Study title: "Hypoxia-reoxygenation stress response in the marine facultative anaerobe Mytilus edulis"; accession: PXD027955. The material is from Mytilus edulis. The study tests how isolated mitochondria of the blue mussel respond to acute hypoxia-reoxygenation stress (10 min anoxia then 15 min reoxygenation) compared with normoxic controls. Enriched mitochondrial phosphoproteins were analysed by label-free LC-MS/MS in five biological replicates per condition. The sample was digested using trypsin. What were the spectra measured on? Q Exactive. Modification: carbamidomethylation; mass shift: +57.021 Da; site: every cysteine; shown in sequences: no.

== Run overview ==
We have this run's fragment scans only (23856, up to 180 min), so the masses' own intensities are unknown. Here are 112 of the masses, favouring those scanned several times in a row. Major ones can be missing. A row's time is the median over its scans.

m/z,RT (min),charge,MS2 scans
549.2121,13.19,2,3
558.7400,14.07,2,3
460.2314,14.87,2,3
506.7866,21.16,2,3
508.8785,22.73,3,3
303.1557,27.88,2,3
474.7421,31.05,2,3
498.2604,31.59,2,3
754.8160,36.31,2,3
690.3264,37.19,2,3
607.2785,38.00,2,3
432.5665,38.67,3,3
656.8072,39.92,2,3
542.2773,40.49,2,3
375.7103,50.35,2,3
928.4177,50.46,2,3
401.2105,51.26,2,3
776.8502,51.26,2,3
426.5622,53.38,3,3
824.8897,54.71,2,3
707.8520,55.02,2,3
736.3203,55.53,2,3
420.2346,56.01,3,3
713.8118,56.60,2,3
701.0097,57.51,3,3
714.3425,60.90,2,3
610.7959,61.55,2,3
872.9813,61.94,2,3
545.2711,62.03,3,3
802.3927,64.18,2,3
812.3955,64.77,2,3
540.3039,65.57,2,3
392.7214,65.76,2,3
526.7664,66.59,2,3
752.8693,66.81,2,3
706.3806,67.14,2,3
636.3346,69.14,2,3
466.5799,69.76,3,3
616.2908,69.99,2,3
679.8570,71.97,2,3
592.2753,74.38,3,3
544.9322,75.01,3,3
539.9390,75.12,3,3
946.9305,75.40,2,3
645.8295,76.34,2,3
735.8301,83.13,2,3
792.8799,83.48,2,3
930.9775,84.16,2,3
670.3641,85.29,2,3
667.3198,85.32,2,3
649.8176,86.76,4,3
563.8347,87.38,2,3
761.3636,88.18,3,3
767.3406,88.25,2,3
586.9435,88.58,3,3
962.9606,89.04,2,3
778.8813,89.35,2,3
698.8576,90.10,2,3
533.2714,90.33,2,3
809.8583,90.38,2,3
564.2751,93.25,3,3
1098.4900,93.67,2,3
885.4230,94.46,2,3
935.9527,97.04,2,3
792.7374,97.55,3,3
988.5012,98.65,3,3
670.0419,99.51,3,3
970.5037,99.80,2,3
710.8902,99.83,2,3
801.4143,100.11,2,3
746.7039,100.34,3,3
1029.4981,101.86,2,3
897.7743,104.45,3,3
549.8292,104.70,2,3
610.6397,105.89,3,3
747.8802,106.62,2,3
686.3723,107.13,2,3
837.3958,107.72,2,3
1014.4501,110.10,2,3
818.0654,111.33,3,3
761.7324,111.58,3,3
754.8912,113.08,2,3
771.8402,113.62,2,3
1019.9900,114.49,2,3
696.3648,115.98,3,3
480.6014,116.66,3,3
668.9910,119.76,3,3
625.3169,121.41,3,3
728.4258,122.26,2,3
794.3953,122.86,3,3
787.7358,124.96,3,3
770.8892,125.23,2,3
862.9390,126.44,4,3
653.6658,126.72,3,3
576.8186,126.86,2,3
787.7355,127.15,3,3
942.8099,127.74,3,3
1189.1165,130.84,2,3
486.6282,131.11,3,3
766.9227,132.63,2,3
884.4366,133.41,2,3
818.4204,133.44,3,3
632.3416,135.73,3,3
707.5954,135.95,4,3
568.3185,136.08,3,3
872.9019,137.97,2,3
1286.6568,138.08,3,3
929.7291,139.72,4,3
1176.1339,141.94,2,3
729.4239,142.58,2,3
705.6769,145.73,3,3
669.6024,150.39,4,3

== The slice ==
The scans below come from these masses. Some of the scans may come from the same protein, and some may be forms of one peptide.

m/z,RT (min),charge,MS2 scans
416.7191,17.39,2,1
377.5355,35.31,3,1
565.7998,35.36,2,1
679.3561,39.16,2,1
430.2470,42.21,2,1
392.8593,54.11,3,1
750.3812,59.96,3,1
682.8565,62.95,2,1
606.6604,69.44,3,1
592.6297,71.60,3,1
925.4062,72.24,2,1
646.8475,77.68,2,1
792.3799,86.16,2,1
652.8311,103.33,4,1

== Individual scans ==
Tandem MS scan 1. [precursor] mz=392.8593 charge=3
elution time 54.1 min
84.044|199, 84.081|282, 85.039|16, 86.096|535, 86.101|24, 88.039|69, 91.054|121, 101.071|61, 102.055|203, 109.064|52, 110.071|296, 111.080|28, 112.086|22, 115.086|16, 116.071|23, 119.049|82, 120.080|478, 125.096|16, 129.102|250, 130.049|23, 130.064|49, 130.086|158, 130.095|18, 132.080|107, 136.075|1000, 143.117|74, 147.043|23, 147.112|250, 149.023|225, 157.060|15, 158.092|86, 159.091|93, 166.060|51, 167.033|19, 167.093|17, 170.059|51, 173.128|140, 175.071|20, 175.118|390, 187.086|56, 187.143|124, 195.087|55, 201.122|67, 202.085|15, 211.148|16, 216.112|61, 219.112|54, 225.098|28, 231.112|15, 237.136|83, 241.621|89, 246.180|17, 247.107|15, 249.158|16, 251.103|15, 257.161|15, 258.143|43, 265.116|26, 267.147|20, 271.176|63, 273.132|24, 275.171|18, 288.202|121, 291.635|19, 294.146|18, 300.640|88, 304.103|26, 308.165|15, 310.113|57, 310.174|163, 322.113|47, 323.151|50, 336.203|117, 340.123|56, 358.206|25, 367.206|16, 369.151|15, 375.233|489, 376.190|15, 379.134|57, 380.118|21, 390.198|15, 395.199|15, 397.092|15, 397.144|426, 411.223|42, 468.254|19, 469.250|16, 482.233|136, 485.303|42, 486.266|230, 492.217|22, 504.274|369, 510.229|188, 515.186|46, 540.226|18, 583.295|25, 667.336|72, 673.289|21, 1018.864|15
Fragment annotation: y1 at 175.118, y2 at 288.202, y3 at 375.233, y4 at 504.274, y5 at 667.336, b3 at 340.123, b4 at 397.144, b5 at 510.229, b6 at 673.289, y1-NH3 at 158.092, y2-NH3 at 271.176, y3-NH3 at 358.206, y4-H2O at 486.266, b3-H2O at 322.113, b4-H2O at 379.134, b5-H2O at 492.217, a1 at 88.039, a2 at 175.071, a4 at 369.151, a5 at 482.233, internal-HG-CO at 167.093, internal-SL-CO at 173.128, internal-HG at 195.087, internal-SL at 201.122, internal-SH at 225.098, internal-SHGI at 395.199, imm. E-H2O at 84.044, imm. L/I at 86.096, imm. E at 102.055, imm. H at 110.071, imm. R-NH3 at 112.086, imm. Y at 136.075
Ranking: {"DSHGIYESLR": "99%"}
Source protein: Uncharacterized protein (MEDL_50514, A0A8S3U353)

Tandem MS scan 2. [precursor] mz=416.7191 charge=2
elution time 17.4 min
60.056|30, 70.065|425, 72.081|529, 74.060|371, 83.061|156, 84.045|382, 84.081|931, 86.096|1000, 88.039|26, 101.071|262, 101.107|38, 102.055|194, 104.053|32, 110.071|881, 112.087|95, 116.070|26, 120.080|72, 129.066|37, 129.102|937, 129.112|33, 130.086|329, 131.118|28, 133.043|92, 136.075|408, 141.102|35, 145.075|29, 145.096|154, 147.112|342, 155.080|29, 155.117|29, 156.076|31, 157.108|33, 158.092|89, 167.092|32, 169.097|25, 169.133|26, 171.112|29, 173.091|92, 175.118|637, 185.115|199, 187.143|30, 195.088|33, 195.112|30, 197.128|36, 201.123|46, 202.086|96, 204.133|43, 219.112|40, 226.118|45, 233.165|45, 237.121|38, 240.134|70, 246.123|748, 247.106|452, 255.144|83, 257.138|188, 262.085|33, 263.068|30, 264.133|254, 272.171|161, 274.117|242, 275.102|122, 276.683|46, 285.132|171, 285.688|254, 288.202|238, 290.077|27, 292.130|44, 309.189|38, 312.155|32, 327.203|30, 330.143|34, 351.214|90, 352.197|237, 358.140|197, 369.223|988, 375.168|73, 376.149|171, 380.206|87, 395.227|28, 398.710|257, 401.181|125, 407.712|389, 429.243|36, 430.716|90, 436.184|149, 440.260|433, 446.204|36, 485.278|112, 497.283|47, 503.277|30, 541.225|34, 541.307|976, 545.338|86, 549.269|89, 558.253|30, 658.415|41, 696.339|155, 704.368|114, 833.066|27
Fragment annotation: y1 at 175.118, y2 at 272.171, y3 at 369.223, y4 at 440.260, y5 at 541.307, y6 at 704.368, b2 at 292.130, y1-H2O at 157.108, y1-NH3 at 158.092, y2-NH3 at 255.144, y3-H2O at 351.214, y3-NH3 at 352.197, b2-H2O at 274.117, b2-NH3 at 275.102, b3-H2O at 375.168, b3-NH3 at 376.149, b4-H2O at 446.204, a1 at 101.071, a2 at 264.133, precursor-H2O++ at 407.712, imm. P at 70.065, imm. T at 74.060, imm. Q-NH3 at 84.045, imm. R-NH3 at 112.087, imm. R at 129.112, imm. Y at 136.075
Ranking: {"QYTAPPR": "99%"}
Source protein: NRCAM (MEDL_4160, A0A8S3Q1P9)

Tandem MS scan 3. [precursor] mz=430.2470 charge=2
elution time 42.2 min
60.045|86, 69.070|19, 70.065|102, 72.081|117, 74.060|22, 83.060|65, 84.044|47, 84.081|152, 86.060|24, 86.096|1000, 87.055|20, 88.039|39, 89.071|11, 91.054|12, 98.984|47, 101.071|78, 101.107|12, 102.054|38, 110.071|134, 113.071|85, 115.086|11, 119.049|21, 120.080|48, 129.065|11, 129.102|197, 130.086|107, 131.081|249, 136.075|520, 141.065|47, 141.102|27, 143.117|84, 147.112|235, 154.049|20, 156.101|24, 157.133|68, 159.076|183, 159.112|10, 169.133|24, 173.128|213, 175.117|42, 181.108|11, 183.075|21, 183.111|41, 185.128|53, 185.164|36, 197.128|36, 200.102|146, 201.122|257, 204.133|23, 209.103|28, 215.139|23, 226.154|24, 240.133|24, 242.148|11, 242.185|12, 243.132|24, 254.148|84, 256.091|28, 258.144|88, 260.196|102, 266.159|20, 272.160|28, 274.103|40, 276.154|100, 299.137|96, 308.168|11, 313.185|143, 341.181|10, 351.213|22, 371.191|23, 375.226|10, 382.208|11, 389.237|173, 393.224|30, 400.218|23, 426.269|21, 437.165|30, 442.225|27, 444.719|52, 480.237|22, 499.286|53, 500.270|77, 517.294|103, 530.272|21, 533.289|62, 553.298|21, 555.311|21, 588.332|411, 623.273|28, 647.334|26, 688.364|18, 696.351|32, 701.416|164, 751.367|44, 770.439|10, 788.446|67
Fragment annotation: y1 at 147.112, y2 at 276.154, y3 at 389.237, y4 at 517.294, y5 at 588.332, y6 at 701.416, y6++ at 351.213, y7 at 788.446, b2 at 159.076, b3 at 272.160, y1-H2O at 129.102, y1-NH3 at 130.086, y2-H2O at 258.144, y4-H2O at 499.286, y4-NH3 at 500.270, y7-H2O at 770.439, b2-H2O at 141.065, b3-H2O at 254.148, b7-NH3 at 696.351, a2 at 131.081, internal-LA-CO at 157.133, internal-SL-CO at 173.128, internal-SL-H2O at 183.111, internal-LA at 185.128, internal-AQ at 200.102, internal-SL at 201.122, internal-LE-CO at 215.139, internal-QL at 242.148, internal-LE at 243.132, internal-LAQ at 313.185, internal-QLE at 371.191, internal-SLAQ at 400.218, internal-LAQL at 426.269, internal-AQLE at 442.225, imm. S at 60.045, imm. E-H2O at 84.044, imm. K-NH3 at 84.081, imm. L/I at 86.096, imm. Q at 101.071, imm. K at 101.107, imm. E at 102.054
Ranking: {"ASLAQLEK": "99%"}
Source protein: FNBP1 (MEDL_18823, A0A8S3R946)

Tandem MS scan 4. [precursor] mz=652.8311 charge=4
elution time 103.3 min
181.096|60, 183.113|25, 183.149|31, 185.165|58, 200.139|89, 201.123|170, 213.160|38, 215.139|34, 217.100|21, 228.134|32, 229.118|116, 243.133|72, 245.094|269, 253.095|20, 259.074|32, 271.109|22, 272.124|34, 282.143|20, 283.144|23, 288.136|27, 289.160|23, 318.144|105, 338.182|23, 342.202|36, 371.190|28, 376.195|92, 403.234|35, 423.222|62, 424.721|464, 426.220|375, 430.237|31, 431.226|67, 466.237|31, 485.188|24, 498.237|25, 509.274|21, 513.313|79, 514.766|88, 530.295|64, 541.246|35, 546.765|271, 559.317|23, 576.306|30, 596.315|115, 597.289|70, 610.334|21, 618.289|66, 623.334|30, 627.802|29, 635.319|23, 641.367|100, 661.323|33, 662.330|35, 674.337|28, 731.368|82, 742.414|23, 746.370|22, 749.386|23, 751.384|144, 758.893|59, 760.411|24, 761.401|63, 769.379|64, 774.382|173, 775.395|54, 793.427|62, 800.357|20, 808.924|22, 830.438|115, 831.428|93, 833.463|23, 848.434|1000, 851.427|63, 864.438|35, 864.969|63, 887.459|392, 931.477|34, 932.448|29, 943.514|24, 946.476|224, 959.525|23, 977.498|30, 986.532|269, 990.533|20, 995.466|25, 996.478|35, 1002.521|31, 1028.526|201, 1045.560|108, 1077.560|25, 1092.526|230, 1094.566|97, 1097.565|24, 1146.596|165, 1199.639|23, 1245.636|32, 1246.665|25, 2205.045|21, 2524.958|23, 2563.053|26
Fragment annotation: y3 at 289.160, y4 at 426.220, y5 at 541.246, y7 at 751.384, y7++ at 376.195, y8 at 848.434, y8++ at 424.721, y9 at 995.466, y9++ at 498.237, y10 at 1092.526, y10++ at 546.765, y11++ at 597.289, b8 at 774.382, b9 at 887.459, b10 at 986.532, b18++ at 977.498, y9-CH4SO at 931.477, y9-CH4SO++ at 466.237, y10-CH4SO at 1028.526, y10-CH4SO++ at 514.766, b14-H2O++ at 749.386, internal-LV-CO at 185.165, internal-ID-CO at 201.123, internal-LV at 213.160, internal-IE-CO at 215.139, internal-PM[Oxidation]-CO at 217.100, internal-ID at 229.118, internal-IE at 243.133, internal-PM[Oxidation] at 245.094, internal-DH at 253.095, internal-VGD at 272.124, internal-WT at 288.136, internal-PGY at 318.144, internal-VIE at 342.202, internal-PPID at 423.222, internal-PGYL at 431.226, internal-PGYLV at 530.295
Ranking: {"GVGDKPGYLVIEWTPM[Oxidation]PPIDHGGR with an M+1 precursor": "99%"}
Source protein: NRCAM (MEDL_4160, A0A8S3Q1P9)

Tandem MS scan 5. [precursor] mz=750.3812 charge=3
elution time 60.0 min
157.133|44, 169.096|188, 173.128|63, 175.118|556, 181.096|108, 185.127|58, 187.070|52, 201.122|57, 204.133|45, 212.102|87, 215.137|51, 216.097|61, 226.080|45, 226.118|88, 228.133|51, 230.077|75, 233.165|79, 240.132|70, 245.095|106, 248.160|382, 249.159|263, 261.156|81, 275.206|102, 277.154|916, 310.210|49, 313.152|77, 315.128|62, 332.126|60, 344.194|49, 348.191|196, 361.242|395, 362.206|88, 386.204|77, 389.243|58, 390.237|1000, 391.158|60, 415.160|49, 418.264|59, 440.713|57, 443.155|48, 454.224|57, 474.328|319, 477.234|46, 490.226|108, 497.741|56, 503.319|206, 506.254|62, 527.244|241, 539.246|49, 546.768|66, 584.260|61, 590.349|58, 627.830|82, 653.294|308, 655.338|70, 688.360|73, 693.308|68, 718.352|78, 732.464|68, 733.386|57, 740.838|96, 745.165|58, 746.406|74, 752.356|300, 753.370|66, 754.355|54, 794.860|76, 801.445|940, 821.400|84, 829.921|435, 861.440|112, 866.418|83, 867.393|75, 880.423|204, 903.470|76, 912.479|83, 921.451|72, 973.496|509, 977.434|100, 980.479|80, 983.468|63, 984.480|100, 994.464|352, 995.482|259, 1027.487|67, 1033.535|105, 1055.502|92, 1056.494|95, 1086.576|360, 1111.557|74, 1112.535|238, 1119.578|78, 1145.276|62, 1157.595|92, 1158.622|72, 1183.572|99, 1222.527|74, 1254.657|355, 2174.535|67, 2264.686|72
Fragment annotation: y2 at 275.206, y3 at 390.237, y4 at 503.319, y5 at 590.349, y7 at 801.445, y9 at 973.496, y10 at 1086.576, y11 at 1157.595, y12 at 1254.657, y12++ at 627.830, b3 at 391.158, b4 at 490.226, b5 at 653.294, b6 at 752.356, b7 at 880.423, b7++ at 440.713, b8 at 994.464, b8++ at 497.741, b6-CH4SO at 688.360, b8-NH3 at 977.434, b17-NH3++ at 921.451, internal-VYV at 362.206, internal-DVYV at 477.234, internal-PNSLD at 527.244, internal-PNSLDK at 655.338
Ranking: {"M[Oxidation]KDVYVQNPALGDPNSLDKK with an M+1 precursor": "99%"}
Source protein: FNBP1 (MEDL_18823, A0A8S3R946)

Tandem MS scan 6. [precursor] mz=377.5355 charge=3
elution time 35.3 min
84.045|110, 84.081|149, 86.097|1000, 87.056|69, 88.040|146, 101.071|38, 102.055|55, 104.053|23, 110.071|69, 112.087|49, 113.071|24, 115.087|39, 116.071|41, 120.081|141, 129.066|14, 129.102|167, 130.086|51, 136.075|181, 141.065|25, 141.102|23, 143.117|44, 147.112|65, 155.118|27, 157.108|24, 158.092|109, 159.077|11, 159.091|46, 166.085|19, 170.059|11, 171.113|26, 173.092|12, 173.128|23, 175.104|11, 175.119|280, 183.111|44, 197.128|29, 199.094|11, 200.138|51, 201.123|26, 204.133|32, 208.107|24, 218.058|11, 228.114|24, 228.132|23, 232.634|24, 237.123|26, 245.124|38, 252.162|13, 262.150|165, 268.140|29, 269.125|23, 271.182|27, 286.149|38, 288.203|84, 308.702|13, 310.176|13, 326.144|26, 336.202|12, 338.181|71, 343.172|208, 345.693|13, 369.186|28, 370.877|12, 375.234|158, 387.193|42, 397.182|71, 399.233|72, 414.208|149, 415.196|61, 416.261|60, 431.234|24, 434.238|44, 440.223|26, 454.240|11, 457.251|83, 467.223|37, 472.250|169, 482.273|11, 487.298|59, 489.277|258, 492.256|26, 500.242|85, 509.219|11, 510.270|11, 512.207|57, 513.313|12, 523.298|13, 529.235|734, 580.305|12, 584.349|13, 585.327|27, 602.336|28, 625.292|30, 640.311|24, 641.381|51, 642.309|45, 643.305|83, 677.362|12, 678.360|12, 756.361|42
Fragment annotation: y1 at 175.119, y2 at 262.150, y3 at 375.234, y4 at 489.277, b3 at 343.172, b4 at 414.208, b5 at 529.235, b7 at 756.361, y1-H2O at 157.108, y1-NH3 at 158.092, y2-NH3 at 245.124, y4-NH3 at 472.250, y5-H2O at 584.349, b3-NH3 at 326.144, b4-NH3 at 397.182, b4-NH3++ at 199.094, b5-NH3 at 512.207, b6-NH3 at 625.292, internal-LS-CO at 173.128, internal-LS-H2O at 183.111, internal-IN-CO at 200.138, internal-LS at 201.123, internal-IN at 228.132, imm. L/I at 86.097, imm. N at 87.056, imm. D at 88.040, imm. R-NH3 at 112.087
Ranking: {"RADADINLSR": "99%"}
Source protein: FNBP1 (MEDL_18823, A0A8S3R946)

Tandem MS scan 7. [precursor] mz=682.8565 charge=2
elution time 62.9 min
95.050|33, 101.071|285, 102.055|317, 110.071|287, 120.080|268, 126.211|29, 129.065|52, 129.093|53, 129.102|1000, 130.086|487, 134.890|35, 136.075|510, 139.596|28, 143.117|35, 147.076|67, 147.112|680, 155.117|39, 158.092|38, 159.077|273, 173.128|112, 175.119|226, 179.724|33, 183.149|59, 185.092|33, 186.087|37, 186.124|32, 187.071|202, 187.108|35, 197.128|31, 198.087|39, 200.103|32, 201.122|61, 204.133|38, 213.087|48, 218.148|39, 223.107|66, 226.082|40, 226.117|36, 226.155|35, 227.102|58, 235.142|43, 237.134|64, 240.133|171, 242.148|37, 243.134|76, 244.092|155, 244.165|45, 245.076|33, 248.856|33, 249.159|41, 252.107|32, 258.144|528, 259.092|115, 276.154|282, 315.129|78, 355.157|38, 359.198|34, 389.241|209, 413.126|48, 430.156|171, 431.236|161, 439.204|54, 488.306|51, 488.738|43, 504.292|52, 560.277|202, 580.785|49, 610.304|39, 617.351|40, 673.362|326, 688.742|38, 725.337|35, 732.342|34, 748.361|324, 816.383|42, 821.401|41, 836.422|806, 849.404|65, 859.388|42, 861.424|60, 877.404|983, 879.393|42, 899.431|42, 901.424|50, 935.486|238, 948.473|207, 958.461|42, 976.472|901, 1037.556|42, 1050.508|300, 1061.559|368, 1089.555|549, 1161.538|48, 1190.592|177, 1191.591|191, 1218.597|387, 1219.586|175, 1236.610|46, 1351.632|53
Fragment annotation: y1 at 147.112, y2 at 276.154, y3 at 389.241, y4 at 488.306, y5 at 617.351, y7 at 861.424, b2 at 201.122, b4 at 504.292, b6 at 748.361, b7 at 877.404, b7++ at 439.204, b8 at 976.472, b8++ at 488.738, b9 at 1089.555, b10 at 1218.597, y1-H2O at 129.102, y1-NH3 at 130.086, y2-H2O at 258.144, b7-H2O at 859.388, b8-H2O at 958.461, a2 at 173.128, a7 at 849.404, a8 at 948.473, a9 at 1061.559, internal-LE at 243.134, internal-ED at 245.076, imm. E at 102.055, imm. F at 120.080
Ranking: {"VTFREDEVLEK": "99%"}
Source protein: NRCAM (MEDL_4160, A0A8S3Q1P9)

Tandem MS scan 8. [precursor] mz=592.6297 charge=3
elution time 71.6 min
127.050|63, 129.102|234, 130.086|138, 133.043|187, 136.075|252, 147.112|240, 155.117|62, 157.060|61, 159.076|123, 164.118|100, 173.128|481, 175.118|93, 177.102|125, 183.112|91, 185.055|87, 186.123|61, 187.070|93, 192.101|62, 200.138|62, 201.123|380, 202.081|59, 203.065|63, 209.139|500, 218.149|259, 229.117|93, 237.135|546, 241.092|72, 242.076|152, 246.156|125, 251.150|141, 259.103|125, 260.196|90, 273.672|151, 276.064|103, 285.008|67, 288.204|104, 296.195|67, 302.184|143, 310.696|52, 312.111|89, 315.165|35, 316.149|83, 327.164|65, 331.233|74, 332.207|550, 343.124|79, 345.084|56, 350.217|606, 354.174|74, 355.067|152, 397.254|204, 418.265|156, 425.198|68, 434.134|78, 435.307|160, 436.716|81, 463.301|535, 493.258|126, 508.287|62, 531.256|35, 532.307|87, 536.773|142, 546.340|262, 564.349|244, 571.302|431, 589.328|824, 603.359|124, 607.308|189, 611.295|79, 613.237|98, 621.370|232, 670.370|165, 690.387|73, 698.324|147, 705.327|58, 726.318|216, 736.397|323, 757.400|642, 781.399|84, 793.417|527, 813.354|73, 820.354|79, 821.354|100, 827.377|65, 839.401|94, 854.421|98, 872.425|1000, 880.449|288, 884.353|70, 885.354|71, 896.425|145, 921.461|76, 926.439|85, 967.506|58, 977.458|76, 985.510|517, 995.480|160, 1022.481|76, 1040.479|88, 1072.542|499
Fragment annotation: y1 at 147.112, y2 at 218.149, y3 at 331.233, y4 at 418.265, y5 at 532.307, y6 at 589.328, y7 at 736.397, y8 at 793.417, y9 at 880.449, y10 at 995.480, b2 at 237.135, b3 at 350.217, b4 at 463.301, b5 at 564.349, b6 at 621.370, b7 at 781.399, b8 at 896.425, b10 at 1040.479, y1-H2O at 129.102, y1-NH3 at 130.086, y2-H2O at 200.138, y2-NH3 at 201.123, y10-H2O at 977.458, b3-H2O at 332.207, b5-H2O at 546.340, b5-H2O++ at 273.672, b6-H2O at 603.359, b6-H2O++ at 302.184, a2 at 209.139, a4 at 435.307, internal-TG at 159.076, internal-DS-H2O at 185.055, internal-NS at 202.081, internal-DS at 203.065, internal-GNS-H2O at 241.092, internal-GNS at 259.103, internal-CD at 276.064, internal-NSL at 315.165, internal-TGCD at 434.134, imm. C(cam) at 133.043
Ranking: {"HVLITGCDSGFGNSLAK": "99%"}
Source protein: RDH16 (MEDL_20250, A0A8S3RD90)

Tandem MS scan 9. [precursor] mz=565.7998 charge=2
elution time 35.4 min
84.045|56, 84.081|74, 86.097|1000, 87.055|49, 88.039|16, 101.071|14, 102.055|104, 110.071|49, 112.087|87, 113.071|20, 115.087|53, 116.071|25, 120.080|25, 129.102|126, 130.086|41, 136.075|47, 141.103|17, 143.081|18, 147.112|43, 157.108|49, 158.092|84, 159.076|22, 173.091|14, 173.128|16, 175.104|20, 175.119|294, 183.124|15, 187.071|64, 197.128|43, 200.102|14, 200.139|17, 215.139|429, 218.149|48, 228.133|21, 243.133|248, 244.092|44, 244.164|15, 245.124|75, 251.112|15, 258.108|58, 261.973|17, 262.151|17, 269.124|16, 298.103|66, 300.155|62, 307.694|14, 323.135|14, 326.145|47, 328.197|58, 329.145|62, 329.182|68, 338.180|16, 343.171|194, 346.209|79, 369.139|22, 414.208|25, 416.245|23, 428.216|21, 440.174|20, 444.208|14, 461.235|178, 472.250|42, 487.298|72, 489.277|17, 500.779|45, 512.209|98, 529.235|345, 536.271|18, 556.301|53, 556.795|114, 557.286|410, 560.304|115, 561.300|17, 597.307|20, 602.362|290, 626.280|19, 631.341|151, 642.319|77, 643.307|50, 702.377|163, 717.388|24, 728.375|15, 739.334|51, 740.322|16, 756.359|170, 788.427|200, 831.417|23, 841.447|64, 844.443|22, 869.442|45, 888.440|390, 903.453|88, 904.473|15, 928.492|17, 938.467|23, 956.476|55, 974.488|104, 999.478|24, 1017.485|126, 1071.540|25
The same neutral mass as scan 6, in a different charge state and at about the same time. Shared peaks include scan 6's b3, b4, b5, b7, y1, y2 and y4.
Fragment annotation: y1 at 175.119, y2 at 262.151, y4 at 489.277, y5 at 602.362, y6 at 717.388, y7 at 788.427, y8 at 903.453, y9 at 974.488, b3 at 343.171, b4 at 414.208, b5 at 529.235, b6 at 642.319, b7 at 756.359, b8 at 869.442, b9 at 956.476, y1-H2O at 157.108, y1-NH3 at 158.092, y2-NH3 at 245.124, y4-NH3 at 472.250, b3-NH3 at 326.145, b5-NH3 at 512.209, b7-NH3 at 739.334, b9-H2O at 938.467, a8 at 841.447, precursor-H2O++ at 556.795, precursor-NH3++ at 557.286, internal-AD-CO at 159.076, internal-AD at 187.071, internal-IN-CO at 200.139, internal-IN at 228.133, internal-ADA at 258.108, imm. L/I at 86.097, imm. N at 87.055, imm. D at 88.039, imm. R-NH3 at 112.087
Ranking: {"RADADINLSR": "99%"}
Source protein: FNBP1 (MEDL_18823, A0A8S3R946)
Likely interfering peptide: IEGEAAVDQAK [z=2] - y1 at 147.112, y2 at 218.149, b2 at 243.133, b3 at 300.155, y3 at 346.209, y4 at 461.235, y5 at 560.304, y6 at 631.341, y7 at 702.377, y8 at 831.417, y9 at 888.440, y10 at 1017.485

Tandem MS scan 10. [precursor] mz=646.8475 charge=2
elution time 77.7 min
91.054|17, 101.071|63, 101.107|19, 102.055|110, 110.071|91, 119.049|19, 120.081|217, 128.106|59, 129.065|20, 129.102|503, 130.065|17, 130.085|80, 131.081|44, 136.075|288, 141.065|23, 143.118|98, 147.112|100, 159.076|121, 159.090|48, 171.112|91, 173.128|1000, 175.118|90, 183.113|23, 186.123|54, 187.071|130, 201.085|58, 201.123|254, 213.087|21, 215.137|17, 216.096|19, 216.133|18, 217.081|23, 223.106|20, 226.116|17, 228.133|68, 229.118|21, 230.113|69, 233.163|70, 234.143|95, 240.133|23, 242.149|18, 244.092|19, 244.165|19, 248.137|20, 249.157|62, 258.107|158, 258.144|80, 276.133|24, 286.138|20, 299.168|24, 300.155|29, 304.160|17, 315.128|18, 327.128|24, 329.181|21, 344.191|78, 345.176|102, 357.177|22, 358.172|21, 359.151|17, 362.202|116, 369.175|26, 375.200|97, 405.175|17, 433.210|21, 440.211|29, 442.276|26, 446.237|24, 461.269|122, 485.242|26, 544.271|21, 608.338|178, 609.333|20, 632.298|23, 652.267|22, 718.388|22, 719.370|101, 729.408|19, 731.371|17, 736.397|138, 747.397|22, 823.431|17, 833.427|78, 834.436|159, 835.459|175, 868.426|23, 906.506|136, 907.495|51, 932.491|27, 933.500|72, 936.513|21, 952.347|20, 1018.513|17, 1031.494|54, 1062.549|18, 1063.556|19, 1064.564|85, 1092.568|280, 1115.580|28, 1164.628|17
Fragment annotation: y1 at 147.112, y2 at 234.143, y3 at 362.202, y4 at 461.269, y5 at 608.338, y6 at 736.397, y7 at 835.459, y8 at 906.506, y10 at 1092.568, b2 at 201.123, b3 at 258.144, y1-H2O at 129.102, y1-NH3 at 130.085, y2-H2O at 216.133, y3-H2O at 344.191, y3-NH3 at 345.176, y6-H2O at 718.388, y6-NH3 at 719.370, y9-NH3 at 1018.513, b2-H2O at 183.113, b3-H2O at 240.133, b4-H2O at 369.175, b5-H2O at 440.211, a2 at 173.128, internal-IG-CO at 143.118, internal-GE-CO at 159.076, internal-IG at 171.112, internal-GE at 187.071, internal-EA at 201.085, internal-QS at 216.096, internal-VQ at 228.133, internal-QF-CO at 248.137, internal-GEA at 258.107, internal-QF at 276.133, internal-AVQ at 299.168, internal-IGE at 300.155, internal-GEAV at 357.177, internal-VQF at 375.200, internal-AVQF at 446.237, imm. Q at 101.071, imm. K at 101.107, imm. E at 102.055, imm. F at 120.081
Ranking: {"SIGEAVQFVQSK": "99%"}
Source protein: RDH16 (MEDL_20250, A0A8S3RD90)

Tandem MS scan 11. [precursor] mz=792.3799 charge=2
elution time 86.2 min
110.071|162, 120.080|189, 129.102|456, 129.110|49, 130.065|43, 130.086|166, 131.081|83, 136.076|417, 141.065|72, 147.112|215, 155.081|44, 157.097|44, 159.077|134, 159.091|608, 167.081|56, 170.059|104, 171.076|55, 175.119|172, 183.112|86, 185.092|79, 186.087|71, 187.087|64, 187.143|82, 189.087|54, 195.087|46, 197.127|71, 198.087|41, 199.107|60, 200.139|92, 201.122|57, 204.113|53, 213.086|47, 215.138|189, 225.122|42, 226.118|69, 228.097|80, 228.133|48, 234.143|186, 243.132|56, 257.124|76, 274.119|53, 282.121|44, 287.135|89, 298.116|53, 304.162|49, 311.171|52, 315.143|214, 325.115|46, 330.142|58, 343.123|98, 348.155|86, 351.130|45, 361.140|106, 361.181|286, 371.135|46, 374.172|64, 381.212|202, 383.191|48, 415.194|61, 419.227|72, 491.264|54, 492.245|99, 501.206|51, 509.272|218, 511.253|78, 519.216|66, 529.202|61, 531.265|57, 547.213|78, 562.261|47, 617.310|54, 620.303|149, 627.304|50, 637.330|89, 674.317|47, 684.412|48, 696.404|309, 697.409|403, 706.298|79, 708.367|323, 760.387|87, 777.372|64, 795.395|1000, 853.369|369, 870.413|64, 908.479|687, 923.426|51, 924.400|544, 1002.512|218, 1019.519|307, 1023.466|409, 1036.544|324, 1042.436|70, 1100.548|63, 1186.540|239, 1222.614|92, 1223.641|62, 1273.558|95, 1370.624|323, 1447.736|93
Fragment annotation: y1 at 147.112, y2 at 234.143, y3 at 381.212, y4 at 509.272, y5 at 637.330, y6 at 708.367, y7 at 795.395, y8 at 908.479, y9 at 1036.544, y10 at 1222.614, b2 at 159.077, b4 at 361.140, b5 at 547.213, y1-H2O at 129.102, y1-NH3 at 130.086, y4-H2O at 491.264, y4-NH3 at 492.245, y5-NH3 at 620.303, y9-NH3 at 1019.519, b2-H2O at 141.065, b3-H2O at 228.097, b4-H2O at 343.123, b5-H2O at 529.202, a2 at 131.081, a5 at 519.216, internal-TS-H2O at 171.076, internal-LS-H2O at 183.112, internal-TS at 189.087, internal-LS at 201.122, internal-QQ at 257.124, internal-SAQ at 287.135, internal-WQ at 315.143, internal-SAQQ at 415.194, imm. F at 120.080, imm. W at 159.091
Ranking: {"GTSDWQLSAQQFSK with an M+1 precursor": "99%"}
Source protein: NRCAM (MEDL_4160, A0A8S3Q1P9)

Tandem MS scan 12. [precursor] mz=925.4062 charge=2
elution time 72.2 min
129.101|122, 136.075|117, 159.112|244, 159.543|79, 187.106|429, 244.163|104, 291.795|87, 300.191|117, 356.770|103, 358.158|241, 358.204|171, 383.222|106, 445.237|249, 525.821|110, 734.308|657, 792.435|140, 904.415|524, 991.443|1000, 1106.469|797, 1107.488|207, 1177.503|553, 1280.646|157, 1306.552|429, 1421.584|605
Fragment annotation: y2 at 244.163, y4 at 358.204, y5 at 445.237, y7 at 734.308, y9 at 904.415, y10 at 991.443, y11 at 1106.469, y12 at 1177.503, y13 at 1306.552, y14 at 1421.584, b2 at 187.106, b3 at 300.191, y1-H2O at 129.101, a2 at 159.112, internal-IED at 358.158
Ranking: {"SVIEDEADSGICESGGPK": "99%"}
Source protein: Uncharacterized protein (MEDL_50514, A0A8S3U353)

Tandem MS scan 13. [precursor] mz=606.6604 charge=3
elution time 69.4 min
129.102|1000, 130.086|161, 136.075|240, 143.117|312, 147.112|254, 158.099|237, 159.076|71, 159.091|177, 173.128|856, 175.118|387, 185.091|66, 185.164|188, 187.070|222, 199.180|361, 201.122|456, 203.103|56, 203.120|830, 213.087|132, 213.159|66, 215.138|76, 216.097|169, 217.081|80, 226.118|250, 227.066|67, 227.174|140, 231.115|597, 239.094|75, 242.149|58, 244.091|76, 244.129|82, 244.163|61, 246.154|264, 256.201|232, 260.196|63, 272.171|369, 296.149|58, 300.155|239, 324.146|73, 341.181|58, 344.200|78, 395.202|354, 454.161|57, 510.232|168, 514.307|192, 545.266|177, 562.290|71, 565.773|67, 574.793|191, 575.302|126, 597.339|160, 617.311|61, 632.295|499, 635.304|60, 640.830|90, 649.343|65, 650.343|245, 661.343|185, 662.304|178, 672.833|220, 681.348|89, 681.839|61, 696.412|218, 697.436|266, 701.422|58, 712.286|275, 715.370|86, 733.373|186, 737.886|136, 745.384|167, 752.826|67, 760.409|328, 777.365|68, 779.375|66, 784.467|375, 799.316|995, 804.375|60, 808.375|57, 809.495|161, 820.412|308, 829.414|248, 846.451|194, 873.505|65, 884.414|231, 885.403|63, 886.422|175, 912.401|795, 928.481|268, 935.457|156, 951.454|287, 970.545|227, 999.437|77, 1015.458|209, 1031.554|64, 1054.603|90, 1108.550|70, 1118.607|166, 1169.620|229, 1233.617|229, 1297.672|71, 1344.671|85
Fragment annotation: y1 at 175.118, y2 at 272.171, y4 at 514.307, y5 at 661.343, y6 at 760.409, y7 at 873.505, y9 at 1031.554, y10 at 1118.607, y11 at 1233.617, y11++ at 617.311, y12++ at 681.348, y13++ at 737.886, b2 at 231.115, b3 at 344.200, y6-CH4SO at 696.412, y7-CH4SO at 809.495, y10-CH4SO at 1054.603, y11-CH4SO at 1169.620, y12-NH3 at 1344.671, y12-CH4SO++ at 649.343, y12-NH3++ at 672.833, a2 at 203.120
Ranking: {"MVILQDSGTIVM[Oxidation]NKPR": "99%"}
Source protein: NRCAM (MEDL_4160, A0A8S3Q1P9)

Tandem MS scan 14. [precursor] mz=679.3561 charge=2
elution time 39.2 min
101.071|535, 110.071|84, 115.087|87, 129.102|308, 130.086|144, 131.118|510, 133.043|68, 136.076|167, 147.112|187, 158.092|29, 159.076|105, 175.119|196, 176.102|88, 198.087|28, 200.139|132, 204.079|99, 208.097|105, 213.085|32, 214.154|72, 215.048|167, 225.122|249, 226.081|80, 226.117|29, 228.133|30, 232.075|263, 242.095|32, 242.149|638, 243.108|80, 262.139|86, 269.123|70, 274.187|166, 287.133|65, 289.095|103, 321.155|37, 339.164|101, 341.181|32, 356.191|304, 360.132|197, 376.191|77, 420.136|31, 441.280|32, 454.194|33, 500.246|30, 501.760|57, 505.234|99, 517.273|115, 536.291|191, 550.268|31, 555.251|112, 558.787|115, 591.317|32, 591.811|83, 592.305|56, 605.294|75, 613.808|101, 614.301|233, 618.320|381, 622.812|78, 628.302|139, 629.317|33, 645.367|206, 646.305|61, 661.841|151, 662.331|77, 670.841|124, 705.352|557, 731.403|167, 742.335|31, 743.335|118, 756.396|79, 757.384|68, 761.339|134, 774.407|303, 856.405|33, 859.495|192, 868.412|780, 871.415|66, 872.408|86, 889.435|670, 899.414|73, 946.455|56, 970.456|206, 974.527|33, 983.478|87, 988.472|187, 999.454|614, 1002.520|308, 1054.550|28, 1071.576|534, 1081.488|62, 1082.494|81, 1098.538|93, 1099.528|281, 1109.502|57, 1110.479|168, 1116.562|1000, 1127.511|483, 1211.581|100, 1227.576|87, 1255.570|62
Fragment annotation: y1 at 147.112, y2 at 262.139, y5 at 645.367, y6 at 774.407, y7 at 889.435, y8 at 1002.520, y8++ at 501.760, y9 at 1116.562, y9++ at 558.787, y10++ at 622.812, b2 at 242.149, b3 at 356.191, b8 at 983.478, y1-H2O at 129.102, y1-NH3 at 130.086, y6-H2O at 756.396, y6-NH3 at 757.384, y7-H2O at 871.415, y7-NH3 at 872.408, y9-NH3 at 1099.528, y9-NH3++ at 550.268, y10-H2O++ at 613.808, y10-NH3++ at 614.301, b2-NH3 at 225.122, b3-NH3 at 339.164, a2 at 214.154, precursor-NH3++ at 670.841, imm. Q at 101.071
Ranking: {"LQNIDENRIDK": "99%"}
Source protein: FNBP1 (MEDL_18823, A0A8S3R946)

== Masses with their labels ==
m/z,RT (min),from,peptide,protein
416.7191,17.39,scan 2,QYTAPPR,NRCAM (A0A8S3Q1P9)
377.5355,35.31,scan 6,RADADINLSR,FNBP1 (A0A8S3R946)
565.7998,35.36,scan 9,RADADINLSR,FNBP1 (A0A8S3R946)
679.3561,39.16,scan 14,LQNIDENRIDK,FNBP1 (A0A8S3R946)
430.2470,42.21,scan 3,ASLAQLEK,FNBP1 (A0A8S3R946)
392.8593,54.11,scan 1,DSHGIYESLR,Uncharacterized protein (A0A8S3U353)
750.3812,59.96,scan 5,M[Oxidation]KDVYVQNPALGDPNSLDKK with an M+1 precursor,FNBP1 (A0A8S3R946)
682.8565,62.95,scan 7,VTFREDEVLEK,NRCAM (A0A8S3Q1P9)
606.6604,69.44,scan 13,MVILQDSGTIVM[Oxidation]NKPR,NRCAM (A0A8S3Q1P9)
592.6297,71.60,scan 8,HVLITGCDSGFGNSLAK,RDH16 (A0A8S3RD90)
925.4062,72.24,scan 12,SVIEDEADSGICESGGPK,Uncharacterized protein (A0A8S3U353)
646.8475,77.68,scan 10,SIGEAVQFVQSK,RDH16 (A0A8S3RD90)
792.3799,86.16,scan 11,GTSDWQLSAQQFSK with an M+1 precursor,NRCAM (A0A8S3Q1P9)
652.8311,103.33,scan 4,GVGDKPGYLVIEWTPM[Oxidation]PPIDHGGR with an M+1 precursor,NRCAM (A0A8S3Q1P9)

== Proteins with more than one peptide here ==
- Scans 1 and 12: 2 peptides of Uncharacterized protein (MEDL_50514, A0A8S3U353). These scans cover residues 242-251 and 352-369 of its 419 residues.
- Scans 2, 4, 7, 11 and 13: 5 peptides of NRCAM (MEDL_4160, A0A8S3Q1P9). These scans cover residues 81-96, 724-747, 871-881, 1090-1103 and 1186-1192 of its 1204 residues.
- Scans 3, 5, 6, 9 and 14: 4 peptides of FNBP1 (MEDL_18823, A0A8S3R946). These scans cover residues 128-135, 156-165, 215-225 and 381-400 of its 572 residues.
- Scans 8 and 10: 2 peptides of RDH16 (MEDL_20250, A0A8S3RD90). These scans cover residues 35-51 and 93-104 of its 316 residues.